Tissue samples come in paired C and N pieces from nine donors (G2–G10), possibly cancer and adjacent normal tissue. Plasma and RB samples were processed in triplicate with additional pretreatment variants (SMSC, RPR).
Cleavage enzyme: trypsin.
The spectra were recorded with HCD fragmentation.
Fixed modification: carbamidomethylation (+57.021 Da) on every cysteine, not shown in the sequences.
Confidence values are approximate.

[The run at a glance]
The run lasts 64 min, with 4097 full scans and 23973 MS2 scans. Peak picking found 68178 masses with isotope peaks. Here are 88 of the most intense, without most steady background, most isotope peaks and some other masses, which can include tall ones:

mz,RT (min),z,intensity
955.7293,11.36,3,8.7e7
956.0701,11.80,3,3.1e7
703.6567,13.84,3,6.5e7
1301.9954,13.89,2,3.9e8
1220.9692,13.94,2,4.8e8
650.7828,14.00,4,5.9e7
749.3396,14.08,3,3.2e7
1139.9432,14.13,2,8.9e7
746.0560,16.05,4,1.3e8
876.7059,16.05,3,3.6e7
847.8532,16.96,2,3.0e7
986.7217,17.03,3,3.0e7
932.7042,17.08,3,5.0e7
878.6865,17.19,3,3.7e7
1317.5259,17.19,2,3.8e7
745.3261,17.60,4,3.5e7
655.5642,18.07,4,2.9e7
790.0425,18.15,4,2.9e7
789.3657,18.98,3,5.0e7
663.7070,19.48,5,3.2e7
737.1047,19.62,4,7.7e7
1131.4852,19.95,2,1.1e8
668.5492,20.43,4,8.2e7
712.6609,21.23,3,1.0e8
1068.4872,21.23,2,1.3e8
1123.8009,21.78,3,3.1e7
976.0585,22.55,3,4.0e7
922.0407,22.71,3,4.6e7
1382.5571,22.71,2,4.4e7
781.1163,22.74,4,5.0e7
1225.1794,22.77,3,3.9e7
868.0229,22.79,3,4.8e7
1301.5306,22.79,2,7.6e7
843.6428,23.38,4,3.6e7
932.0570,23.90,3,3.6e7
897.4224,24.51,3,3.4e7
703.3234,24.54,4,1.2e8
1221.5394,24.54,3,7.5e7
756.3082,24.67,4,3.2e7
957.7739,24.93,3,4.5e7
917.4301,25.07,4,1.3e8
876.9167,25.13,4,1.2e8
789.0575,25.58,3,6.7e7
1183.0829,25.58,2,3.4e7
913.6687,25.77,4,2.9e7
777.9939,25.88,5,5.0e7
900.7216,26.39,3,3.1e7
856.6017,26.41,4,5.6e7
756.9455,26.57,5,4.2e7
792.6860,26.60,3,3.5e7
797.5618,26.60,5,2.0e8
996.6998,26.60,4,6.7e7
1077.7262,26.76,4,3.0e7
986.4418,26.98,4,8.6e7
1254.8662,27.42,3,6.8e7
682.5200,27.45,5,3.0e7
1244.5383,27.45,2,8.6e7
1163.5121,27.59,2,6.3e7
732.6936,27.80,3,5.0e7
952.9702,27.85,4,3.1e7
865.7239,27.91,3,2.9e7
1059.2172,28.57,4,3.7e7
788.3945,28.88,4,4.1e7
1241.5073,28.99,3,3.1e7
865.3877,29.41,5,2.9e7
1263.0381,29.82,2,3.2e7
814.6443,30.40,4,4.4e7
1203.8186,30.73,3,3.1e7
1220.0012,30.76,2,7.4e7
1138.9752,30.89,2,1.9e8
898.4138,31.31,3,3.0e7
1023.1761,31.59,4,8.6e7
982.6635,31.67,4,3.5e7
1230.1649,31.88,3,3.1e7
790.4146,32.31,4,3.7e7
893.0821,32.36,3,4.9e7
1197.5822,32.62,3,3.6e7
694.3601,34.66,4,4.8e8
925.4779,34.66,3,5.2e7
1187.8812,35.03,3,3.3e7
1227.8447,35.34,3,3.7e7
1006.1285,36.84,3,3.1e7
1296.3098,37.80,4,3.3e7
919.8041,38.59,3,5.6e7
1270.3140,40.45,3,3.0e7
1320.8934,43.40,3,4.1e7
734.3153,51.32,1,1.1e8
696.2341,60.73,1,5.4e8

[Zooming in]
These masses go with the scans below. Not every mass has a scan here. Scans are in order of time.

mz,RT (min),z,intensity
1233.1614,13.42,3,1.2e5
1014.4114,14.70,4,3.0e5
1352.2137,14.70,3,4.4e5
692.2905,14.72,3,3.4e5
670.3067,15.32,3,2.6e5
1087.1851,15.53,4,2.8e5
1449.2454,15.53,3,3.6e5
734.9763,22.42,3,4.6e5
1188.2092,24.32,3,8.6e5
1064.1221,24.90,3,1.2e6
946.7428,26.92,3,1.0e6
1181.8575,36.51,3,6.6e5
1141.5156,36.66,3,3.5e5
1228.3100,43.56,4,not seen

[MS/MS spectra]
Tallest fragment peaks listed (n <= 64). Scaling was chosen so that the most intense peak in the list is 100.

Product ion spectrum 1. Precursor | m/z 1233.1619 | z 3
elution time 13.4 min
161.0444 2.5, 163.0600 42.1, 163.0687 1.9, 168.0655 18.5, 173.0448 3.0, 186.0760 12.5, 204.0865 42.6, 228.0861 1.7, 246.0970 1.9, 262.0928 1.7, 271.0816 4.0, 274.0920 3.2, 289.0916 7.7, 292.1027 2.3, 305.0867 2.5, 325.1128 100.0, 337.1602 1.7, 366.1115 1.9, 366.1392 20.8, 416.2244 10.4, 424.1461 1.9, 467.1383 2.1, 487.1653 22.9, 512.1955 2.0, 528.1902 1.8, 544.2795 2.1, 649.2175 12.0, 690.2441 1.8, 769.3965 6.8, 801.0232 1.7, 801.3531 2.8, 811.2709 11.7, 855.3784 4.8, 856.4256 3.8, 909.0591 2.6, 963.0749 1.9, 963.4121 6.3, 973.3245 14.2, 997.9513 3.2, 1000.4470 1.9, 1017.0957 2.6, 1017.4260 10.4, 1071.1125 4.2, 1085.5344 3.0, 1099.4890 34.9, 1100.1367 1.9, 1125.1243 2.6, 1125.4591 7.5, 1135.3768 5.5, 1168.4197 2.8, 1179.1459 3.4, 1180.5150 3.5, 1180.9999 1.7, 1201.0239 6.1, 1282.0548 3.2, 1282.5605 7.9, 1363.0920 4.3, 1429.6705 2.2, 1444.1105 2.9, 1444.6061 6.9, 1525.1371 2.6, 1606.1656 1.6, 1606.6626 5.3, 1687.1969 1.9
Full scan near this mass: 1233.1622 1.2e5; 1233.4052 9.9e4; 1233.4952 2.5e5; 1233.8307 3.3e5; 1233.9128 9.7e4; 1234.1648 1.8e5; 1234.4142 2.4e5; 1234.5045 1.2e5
Candidates:
1) AQHNDSEQTQSPQQPGSR plus an N-glycan near 1703 Da; its composition is open: strong, 90%
Identified fragments:
oxonium HexNAc-2H2O: 168.07
oxonium HexNAc-H2O: 186.08
oxonium HexNAc: 204.09
b3: 337.16
oxonium HexHexNAc: 366.14
y4: 416.22
oxonium Hex2HexNAc: 528.19
y5: 544.28
y7: 769.40
Y2+++: 801.02
Y2+++ isotope: 801.35
y8: 856.43
Y4+++: 909.06
Y5+++: 963.07
Y5+++ isotope: 963.41
Y0++: 997.95
y10: 1085.53
Y1++: 1099.49
Y2++: 1201.02
Y3++: 1282.05
Y3++ isotope: 1282.56
Y4++: 1363.09
y13: 1429.67
Y5++: 1444.11
Y5++ isotope: 1444.61

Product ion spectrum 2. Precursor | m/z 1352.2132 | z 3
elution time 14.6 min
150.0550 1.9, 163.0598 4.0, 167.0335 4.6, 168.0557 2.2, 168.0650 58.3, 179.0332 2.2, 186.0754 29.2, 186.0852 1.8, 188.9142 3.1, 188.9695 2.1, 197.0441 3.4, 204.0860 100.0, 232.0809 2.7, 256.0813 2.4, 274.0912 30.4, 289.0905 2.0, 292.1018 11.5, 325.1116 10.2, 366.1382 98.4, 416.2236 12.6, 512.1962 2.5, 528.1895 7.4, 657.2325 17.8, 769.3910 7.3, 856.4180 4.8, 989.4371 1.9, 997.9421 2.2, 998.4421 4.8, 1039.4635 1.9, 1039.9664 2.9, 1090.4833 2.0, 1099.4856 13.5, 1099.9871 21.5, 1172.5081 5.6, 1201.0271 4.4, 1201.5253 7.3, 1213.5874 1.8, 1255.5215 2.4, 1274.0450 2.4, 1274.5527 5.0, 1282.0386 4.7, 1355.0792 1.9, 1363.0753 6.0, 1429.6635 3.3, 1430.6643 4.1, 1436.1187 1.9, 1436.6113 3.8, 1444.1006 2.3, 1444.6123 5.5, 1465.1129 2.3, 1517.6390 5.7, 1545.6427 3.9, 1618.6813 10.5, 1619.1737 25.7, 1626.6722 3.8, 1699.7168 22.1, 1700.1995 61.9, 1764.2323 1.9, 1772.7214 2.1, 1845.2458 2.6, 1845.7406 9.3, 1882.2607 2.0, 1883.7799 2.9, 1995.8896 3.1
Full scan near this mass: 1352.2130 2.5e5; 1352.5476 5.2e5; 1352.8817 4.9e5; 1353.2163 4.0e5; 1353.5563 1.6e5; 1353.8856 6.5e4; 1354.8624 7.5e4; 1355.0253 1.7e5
Candidates:
1) AQHN[Glycan:HexNAc4Hex5Fuc1NeuAc1]DSEQTQSPQQPGSR: strong, 90%
Identified fragments:
oxonium HexNAc-2H2O: 168.07
oxonium HexNAc-H2O: 186.08
oxonium HexNAc: 204.09
oxonium NeuAc-H2O: 274.09
oxonium NeuAc: 292.10
oxonium HexHexNAc: 366.14
y4: 416.22
oxonium HexHexNAcFuc: 512.20
oxonium Hex2HexNAc: 528.19
oxonium HexHexNAcNeuAc: 657.23
y7: 769.39
y8: 856.42
Y0++: 997.94
Y0++ isotope: 998.44
Y1++: 1099.49
Y1++ isotope: 1099.99
Y1+Fuc++: 1172.51
Y2++: 1201.03
Y2++ isotope: 1201.53
y11: 1213.59
Y2+Fuc++: 1274.05
Y2+Fuc++ isotope: 1274.55
Y3++: 1282.04
Y4++: 1363.08
y13: 1429.66
y13 isotope: 1430.66
Y5++: 1444.10
Y5++ isotope: 1444.61

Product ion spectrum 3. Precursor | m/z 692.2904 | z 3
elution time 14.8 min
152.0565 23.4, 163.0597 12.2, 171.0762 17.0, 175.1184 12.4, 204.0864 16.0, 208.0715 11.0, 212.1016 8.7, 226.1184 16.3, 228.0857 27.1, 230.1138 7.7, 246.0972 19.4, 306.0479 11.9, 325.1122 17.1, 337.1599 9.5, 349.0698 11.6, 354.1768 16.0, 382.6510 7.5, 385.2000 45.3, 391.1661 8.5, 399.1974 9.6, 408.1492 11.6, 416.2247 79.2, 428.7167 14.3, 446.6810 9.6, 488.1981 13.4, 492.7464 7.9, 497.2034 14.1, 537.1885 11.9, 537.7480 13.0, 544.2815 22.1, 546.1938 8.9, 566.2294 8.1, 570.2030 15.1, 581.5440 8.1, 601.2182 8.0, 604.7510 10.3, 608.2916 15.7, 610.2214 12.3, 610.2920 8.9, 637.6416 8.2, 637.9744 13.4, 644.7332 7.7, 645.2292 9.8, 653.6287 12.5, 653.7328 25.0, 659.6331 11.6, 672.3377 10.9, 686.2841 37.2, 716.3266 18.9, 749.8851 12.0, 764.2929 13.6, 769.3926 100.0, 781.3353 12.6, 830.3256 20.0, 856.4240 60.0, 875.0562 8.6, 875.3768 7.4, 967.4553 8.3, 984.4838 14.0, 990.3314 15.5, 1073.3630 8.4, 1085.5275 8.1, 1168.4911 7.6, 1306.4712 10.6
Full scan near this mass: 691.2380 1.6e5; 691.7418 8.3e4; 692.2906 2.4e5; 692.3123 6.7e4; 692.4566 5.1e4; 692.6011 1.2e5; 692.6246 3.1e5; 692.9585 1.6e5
Candidates:
1) AQHNDS[Phospho]EQTQSPQQPGSR: very strong, 98%
Identified fragments:
y1: 175.12
internal-QT-H2O: 212.10
internal-PQ: 226.12
internal-QT: 230.11
b3: 337.16
internal-PQQ: 354.18
b7-H3PO4++: 382.65
y7++: 385.20
y4-NH3: 399.20
y4: 416.22
y8++: 428.72
b8-H3PO4++: 446.68
y9++: 492.75
b9-H3PO4++: 497.20
b9-H2O++: 537.19
y5: 544.28
b9++: 546.19
b5: 566.23
b10-H2O++: 601.22
b11-H3PO4++: 604.75
b10++: 610.22
b11-H2O++: 644.73
b11-NH3++: 645.23
b11++: 653.73
precursor-H3PO4+++: 659.63
y6: 672.34
precursor-H2O+++: 686.28
b7-H3PO4: 764.29
y7: 769.39
b14-H3PO4++: 781.34
b14++: 830.33
y8: 856.42
y9-NH3: 967.46
y9: 984.48
b8: 990.33
b9-H2O: 1073.36
y10: 1085.53
b11: 1306.47

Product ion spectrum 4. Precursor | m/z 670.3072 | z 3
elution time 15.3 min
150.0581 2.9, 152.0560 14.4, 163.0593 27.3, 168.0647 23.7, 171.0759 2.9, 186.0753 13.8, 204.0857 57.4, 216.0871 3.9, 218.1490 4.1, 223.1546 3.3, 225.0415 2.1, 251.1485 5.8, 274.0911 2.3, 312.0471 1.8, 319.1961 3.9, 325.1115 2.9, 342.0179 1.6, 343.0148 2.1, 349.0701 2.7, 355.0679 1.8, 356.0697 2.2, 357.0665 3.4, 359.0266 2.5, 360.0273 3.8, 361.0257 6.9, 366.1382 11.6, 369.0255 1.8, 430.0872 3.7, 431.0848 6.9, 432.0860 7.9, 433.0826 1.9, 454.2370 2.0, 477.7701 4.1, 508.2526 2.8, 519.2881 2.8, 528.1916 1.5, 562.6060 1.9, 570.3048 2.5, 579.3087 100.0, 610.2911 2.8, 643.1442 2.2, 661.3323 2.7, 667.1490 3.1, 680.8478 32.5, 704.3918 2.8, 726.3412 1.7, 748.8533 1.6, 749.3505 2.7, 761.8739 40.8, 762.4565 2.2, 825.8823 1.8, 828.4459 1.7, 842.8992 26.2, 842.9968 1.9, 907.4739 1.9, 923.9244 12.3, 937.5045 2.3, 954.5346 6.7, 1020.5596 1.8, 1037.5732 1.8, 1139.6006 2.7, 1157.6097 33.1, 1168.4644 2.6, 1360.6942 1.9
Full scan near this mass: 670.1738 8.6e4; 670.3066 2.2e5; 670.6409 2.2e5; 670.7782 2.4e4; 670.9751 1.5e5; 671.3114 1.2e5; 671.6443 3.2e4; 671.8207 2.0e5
Candidates:
1) HLN[Glycan:HexNAc2Hex4]GTITAK: strong, 90%
Identified fragments:
oxonium HexNAc-2H2O: 168.06
oxonium HexNAc-H2O: 186.08
oxonium HexNAc: 204.09
y2: 218.15
a2: 223.15
b2: 251.15
y3: 319.20
oxonium HexHexNAc: 366.14
Y2+++: 454.24
Y0++: 477.77
Y3+++: 508.25
oxonium Hex2HexNAc: 528.19
Y1++: 579.31
Y2++: 680.85
y7: 704.39
Y3++: 761.87
Y4++: 842.90
Y5++: 923.92
Y0: 954.53
Y1: 1157.61
Y2: 1360.69

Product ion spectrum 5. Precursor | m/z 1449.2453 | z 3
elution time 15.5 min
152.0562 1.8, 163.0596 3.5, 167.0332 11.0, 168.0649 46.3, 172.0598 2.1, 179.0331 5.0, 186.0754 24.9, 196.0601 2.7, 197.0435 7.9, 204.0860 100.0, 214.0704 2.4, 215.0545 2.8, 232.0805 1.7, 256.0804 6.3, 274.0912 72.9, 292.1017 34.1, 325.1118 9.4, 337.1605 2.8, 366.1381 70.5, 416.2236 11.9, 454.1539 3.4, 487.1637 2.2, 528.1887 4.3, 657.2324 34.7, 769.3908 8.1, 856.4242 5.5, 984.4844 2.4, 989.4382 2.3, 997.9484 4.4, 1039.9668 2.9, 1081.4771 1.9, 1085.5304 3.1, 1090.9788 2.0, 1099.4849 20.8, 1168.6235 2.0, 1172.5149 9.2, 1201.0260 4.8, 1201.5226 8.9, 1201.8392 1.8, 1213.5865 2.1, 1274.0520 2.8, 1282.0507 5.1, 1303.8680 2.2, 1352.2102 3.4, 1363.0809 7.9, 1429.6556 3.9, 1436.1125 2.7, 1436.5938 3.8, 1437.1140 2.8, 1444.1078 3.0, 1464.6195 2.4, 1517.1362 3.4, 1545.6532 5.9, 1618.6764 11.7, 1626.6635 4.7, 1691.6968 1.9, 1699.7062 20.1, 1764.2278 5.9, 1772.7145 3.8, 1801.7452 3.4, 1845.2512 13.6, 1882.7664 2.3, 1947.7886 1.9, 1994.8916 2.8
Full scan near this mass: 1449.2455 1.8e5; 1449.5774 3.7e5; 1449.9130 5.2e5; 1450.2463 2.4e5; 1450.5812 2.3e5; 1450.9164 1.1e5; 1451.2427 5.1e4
Candidates:
1) AQHN[Glycan:HexNAc4Hex5Fuc1NeuAc2]DSEQTQSPQQPGSR: strong, 90%
Identified fragments:
oxonium HexNAc-2H2O: 168.06
oxonium HexNAc-H2O: 186.08
oxonium HexNAc: 204.09
oxonium NeuAc-H2O: 274.09
oxonium NeuAc: 292.10
b3: 337.16
oxonium HexHexNAc: 366.14
y4: 416.22
oxonium Hex2HexNAc: 528.19
oxonium HexHexNAcNeuAc: 657.23
y7: 769.39
y8: 856.42
y9: 984.48
Y0++: 997.95
y10: 1085.53
Y1++: 1099.48
Y1+Fuc++: 1172.51
Y2++: 1201.03
Y2++ isotope: 1201.52
y11: 1213.59
Y2+Fuc++: 1274.05
Y3++: 1282.05
Y4++: 1363.08
y13: 1429.66
Y5++: 1444.11
Y0: 1994.89

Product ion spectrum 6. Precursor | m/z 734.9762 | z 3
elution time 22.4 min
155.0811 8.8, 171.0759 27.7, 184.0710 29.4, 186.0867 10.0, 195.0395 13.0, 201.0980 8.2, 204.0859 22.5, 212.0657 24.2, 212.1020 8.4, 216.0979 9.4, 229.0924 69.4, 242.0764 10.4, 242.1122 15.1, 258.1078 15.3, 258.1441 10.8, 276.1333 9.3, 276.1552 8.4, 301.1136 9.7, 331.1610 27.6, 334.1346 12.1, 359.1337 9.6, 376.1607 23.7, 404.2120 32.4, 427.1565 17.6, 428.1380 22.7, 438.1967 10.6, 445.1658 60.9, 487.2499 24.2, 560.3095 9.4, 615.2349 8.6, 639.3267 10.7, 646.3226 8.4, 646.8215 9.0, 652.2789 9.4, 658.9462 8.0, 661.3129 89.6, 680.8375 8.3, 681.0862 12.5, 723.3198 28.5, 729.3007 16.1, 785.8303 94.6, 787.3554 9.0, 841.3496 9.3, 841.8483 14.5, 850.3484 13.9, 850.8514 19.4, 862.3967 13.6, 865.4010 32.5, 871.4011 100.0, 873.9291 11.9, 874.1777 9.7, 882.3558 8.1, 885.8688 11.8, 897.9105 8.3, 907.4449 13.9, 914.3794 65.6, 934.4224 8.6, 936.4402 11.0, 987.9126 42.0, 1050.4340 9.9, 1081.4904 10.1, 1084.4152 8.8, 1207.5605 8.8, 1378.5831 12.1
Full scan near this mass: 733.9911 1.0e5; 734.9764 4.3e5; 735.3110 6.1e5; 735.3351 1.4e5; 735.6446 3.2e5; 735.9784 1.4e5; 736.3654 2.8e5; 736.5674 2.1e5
Candidates:
1) NNFGAEPPHQN[Deamidated]GECYPNEK: strong, 85%
Identified fragments:
a2: 201.10
b2-NH3: 212.07
b2: 229.09
internal-GAE: 258.11
y2-H2O: 258.14
internal-FGA: 276.13
y2: 276.16
internal-QN[Deamidated]G: 301.11
b3-NH3: 359.13
b3: 376.16
y4: 487.25
y17+++: 658.95
precursor-NH3+++: 729.30
y13++: 785.83
y14-H2O++: 841.35
y14-H2O++ isotope: 841.85
y14++: 850.35
y14++ isotope: 850.85
y15++: 885.87
y16++: 914.38
y17++: 987.91

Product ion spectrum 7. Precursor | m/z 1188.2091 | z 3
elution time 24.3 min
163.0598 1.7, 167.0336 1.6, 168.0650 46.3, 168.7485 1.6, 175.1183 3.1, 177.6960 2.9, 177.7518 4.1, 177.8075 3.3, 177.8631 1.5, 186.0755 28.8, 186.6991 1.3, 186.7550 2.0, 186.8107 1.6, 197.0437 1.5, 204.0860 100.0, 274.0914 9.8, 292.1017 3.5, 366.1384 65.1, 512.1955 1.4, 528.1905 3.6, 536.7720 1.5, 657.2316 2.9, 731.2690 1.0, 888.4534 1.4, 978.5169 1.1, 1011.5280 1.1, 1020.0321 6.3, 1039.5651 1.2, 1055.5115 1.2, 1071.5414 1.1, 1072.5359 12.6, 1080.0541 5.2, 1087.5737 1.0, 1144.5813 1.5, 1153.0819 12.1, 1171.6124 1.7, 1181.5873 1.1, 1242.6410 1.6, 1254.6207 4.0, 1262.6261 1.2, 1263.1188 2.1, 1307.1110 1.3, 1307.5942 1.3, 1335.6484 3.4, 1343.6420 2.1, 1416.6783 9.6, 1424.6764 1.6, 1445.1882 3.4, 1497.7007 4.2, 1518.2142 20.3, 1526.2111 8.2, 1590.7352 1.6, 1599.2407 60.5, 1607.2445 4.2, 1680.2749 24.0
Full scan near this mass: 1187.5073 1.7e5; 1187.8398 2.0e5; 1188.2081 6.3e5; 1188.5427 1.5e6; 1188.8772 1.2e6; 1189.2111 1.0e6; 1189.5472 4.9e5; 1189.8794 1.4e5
Candidates:
1) RANTSALAVPSPVSNSASAR, glycosylated (about 1607 Da of glycan, composition uncertain): strong, 90%
Identified fragments:
oxonium HexNAc-2H2O: 168.07
y1: 175.12
oxonium HexNAc-H2O: 186.08
oxonium HexNAc: 204.09
oxonium HexHexNAc: 366.14
oxonium HexHexNAcFuc: 512.20
oxonium Hex2HexNAc: 528.19
y11++: 536.77
y9: 888.45
Y0++: 978.52
y11-NH3: 1055.51
y11: 1072.54
Y1++: 1080.05
Y1+Fuc++: 1153.08
y12: 1171.61
Y2++: 1181.59
y13: 1242.64
Y2+Fuc++: 1254.62
Y3++: 1262.63
Y3++ isotope: 1263.12
Y4++: 1343.64
Y5++: 1424.68

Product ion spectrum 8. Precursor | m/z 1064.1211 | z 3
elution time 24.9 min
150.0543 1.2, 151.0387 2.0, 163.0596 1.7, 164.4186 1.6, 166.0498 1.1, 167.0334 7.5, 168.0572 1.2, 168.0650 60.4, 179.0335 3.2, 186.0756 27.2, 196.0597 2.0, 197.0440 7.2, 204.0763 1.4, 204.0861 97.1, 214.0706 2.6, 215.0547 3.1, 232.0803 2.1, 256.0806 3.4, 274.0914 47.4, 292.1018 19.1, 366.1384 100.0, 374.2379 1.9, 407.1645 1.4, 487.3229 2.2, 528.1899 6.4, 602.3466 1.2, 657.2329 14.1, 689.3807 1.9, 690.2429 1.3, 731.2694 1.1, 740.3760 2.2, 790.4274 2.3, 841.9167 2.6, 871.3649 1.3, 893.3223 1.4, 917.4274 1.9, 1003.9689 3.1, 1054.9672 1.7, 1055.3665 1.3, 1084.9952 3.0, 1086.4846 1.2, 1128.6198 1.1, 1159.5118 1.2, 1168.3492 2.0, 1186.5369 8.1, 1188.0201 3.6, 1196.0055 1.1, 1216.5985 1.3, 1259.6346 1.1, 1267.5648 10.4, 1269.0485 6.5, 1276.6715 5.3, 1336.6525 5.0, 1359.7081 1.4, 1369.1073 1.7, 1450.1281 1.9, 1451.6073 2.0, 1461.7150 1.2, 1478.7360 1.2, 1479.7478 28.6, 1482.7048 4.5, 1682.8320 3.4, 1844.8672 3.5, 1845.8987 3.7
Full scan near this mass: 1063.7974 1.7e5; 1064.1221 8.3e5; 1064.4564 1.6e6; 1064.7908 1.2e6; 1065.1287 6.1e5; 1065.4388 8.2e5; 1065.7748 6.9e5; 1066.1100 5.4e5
Candidates:
1) ITSN[Glycan:HexNAc4Hex5NeuAc1]ATSDLNIK: strong, 90%
Identified fragments:
oxonium HexNAc-2H2O: 168.07
oxonium HexNAc-H2O: 186.08
oxonium HexNAc: 204.09
oxonium NeuAc-H2O: 274.09
oxonium NeuAc: 292.10
oxonium HexHexNAc: 366.14
y3: 374.24
y4: 487.32
oxonium Hex2HexNAc: 528.19
y5: 602.35
oxonium HexHexNAcNeuAc: 657.23
y6: 689.38
Y1++: 740.38
y7: 790.43
Y2++: 841.92
Y4++: 1003.97
Y5++: 1085.00
Y0: 1276.67
Y1: 1479.75
Y2: 1682.83
Y3: 1844.87

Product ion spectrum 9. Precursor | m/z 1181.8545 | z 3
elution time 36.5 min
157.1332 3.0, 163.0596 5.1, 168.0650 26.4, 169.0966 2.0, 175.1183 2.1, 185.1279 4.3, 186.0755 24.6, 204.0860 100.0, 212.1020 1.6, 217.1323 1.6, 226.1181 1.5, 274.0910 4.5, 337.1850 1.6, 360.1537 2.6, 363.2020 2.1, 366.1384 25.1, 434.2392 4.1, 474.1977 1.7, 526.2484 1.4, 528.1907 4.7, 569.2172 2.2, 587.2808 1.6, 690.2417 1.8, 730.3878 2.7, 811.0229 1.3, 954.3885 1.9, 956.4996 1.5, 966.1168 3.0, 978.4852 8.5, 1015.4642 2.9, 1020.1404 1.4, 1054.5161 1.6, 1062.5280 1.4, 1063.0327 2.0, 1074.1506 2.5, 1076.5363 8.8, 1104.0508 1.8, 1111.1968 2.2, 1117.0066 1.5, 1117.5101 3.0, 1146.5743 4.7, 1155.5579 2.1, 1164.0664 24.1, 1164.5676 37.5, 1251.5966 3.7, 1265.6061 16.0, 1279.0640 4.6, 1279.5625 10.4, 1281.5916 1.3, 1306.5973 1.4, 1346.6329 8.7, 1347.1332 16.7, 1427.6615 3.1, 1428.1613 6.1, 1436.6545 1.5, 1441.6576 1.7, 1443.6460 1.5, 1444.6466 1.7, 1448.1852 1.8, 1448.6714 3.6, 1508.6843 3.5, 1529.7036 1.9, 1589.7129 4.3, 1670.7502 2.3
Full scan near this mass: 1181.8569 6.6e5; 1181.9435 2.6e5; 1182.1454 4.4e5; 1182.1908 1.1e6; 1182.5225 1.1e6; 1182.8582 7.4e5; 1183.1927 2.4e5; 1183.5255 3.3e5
Candidates:
1) ALLPFDNLHDDPCLLTNR, glycosylated (about 1419 Da of glycan, composition uncertain): strong, 90%
Identified fragments:
a2: 157.13
oxonium HexNAc-2H2O: 168.07
y1: 175.12
b2: 185.13
oxonium HexNAc-H2O: 186.08
oxonium HexNAc: 204.09
internal-PFD: 360.15
oxonium HexHexNAc: 366.14
internal-PFDN: 474.20
oxonium Hex2HexNAc: 528.19
internal-PFDNL: 587.28
Y0++: 1062.53
Y0++ isotope: 1063.03
Y1++: 1164.07
Y1++ isotope: 1164.57
b11: 1251.60
Y2++: 1265.61
Y3++: 1346.63
Y3++ isotope: 1347.13
Y4++: 1427.66
Y4++ isotope: 1428.16
b13: 1508.68

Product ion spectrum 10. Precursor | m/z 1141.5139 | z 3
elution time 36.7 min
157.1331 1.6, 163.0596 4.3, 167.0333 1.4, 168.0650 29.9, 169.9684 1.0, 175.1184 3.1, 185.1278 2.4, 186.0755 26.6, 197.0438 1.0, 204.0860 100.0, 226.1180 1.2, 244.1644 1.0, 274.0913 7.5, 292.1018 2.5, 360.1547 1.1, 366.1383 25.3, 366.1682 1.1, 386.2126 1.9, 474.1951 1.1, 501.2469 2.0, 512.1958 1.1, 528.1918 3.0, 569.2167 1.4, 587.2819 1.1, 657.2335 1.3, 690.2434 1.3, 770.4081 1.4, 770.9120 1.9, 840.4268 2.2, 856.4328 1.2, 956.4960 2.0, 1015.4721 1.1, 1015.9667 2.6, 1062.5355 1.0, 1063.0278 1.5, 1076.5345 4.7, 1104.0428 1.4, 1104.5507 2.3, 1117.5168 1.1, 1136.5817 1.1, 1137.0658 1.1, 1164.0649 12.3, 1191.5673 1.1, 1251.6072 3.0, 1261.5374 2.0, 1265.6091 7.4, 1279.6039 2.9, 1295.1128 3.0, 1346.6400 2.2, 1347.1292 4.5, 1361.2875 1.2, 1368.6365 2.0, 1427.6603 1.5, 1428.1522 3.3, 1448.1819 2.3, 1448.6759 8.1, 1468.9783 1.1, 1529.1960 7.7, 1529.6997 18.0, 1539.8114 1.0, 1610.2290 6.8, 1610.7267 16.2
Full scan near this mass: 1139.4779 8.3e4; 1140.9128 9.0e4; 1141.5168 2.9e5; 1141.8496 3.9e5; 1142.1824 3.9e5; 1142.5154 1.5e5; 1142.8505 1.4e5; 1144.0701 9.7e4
Candidates:
1) ALLPFDNLHDDPCLLTNR carrying about 1298 Da of N-glycan of unsettled composition: strong, 90%
Identified fragments:
a2: 157.13
oxonium HexNAc-2H2O: 168.07
y1: 175.12
b2: 185.13
oxonium HexNAc-H2O: 186.08
oxonium HexNAc: 204.09
internal-PFD: 360.15
oxonium HexHexNAc: 366.14
internal-PFDN: 474.20
oxonium Hex2HexNAc: 528.19
internal-PFDNL: 587.28
y7-NH3: 856.43
Y0++: 1062.54
Y0++ isotope: 1063.03
b10: 1136.58
Y1++: 1164.06
b11: 1251.61
Y2++: 1265.61
Y3++: 1346.64
Y4++: 1427.66
Y4++ isotope: 1428.15

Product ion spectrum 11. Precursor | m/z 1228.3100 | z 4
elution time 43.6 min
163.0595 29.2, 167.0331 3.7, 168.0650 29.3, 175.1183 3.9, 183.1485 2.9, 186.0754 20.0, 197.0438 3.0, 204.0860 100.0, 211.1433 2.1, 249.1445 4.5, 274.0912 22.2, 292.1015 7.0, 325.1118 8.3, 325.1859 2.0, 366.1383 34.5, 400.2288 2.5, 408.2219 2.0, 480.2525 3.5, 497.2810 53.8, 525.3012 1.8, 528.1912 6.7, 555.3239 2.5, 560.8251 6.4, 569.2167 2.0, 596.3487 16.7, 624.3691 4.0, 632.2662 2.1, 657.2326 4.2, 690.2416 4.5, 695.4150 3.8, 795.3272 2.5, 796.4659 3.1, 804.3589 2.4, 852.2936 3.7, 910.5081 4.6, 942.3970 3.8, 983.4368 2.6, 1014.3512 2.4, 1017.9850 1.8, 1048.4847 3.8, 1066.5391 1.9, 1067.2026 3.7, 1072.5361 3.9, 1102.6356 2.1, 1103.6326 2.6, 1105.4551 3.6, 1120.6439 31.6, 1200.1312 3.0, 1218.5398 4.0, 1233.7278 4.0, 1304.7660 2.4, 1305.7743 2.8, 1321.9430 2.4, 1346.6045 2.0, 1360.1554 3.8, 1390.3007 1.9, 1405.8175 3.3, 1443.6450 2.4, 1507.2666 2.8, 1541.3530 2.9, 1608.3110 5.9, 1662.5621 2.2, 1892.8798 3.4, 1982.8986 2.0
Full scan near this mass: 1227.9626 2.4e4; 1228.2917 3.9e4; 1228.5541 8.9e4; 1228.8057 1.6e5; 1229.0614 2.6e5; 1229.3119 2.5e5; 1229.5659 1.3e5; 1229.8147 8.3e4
Candidates: no confident match

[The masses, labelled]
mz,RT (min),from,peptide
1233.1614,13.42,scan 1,AQHNDSEQTQSPQQPGSR plus an N-glycan near 1703 Da; its composition is open
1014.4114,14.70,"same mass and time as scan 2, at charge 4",AQHN[Glycan:HexNAc4Hex5Fuc1NeuAc1]DSEQTQSPQQPGSR
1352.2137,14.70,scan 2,AQHN[Glycan:HexNAc4Hex5Fuc1NeuAc1]DSEQTQSPQQPGSR
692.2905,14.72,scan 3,AQHNDS[Phospho]EQTQSPQQPGSR
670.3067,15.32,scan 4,HLN[Glycan:HexNAc2Hex4]GTITAK
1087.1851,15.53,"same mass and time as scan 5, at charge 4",AQHN[Glycan:HexNAc4Hex5Fuc1NeuAc2]DSEQTQSPQQPGSR
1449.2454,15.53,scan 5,AQHN[Glycan:HexNAc4Hex5Fuc1NeuAc2]DSEQTQSPQQPGSR
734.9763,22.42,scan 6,NNFGAEPPHQN[Deamidated]GECYPNEK
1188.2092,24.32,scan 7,"RANTSALAVPSPVSNSASAR, glycosylated (about 1607 Da of glycan, composition uncertain)"
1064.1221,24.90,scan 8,ITSN[Glycan:HexNAc4Hex5NeuAc1]ATSDLNIK
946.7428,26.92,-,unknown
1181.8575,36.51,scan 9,ALLPFDNLHDDPCLLTNR plus an N-glycan near 1419 Da; its composition is open
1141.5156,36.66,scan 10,ALLPFDNLHDDPCLLTNR plus an N-glycan near 1298 Da; its composition is open
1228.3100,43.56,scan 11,unknown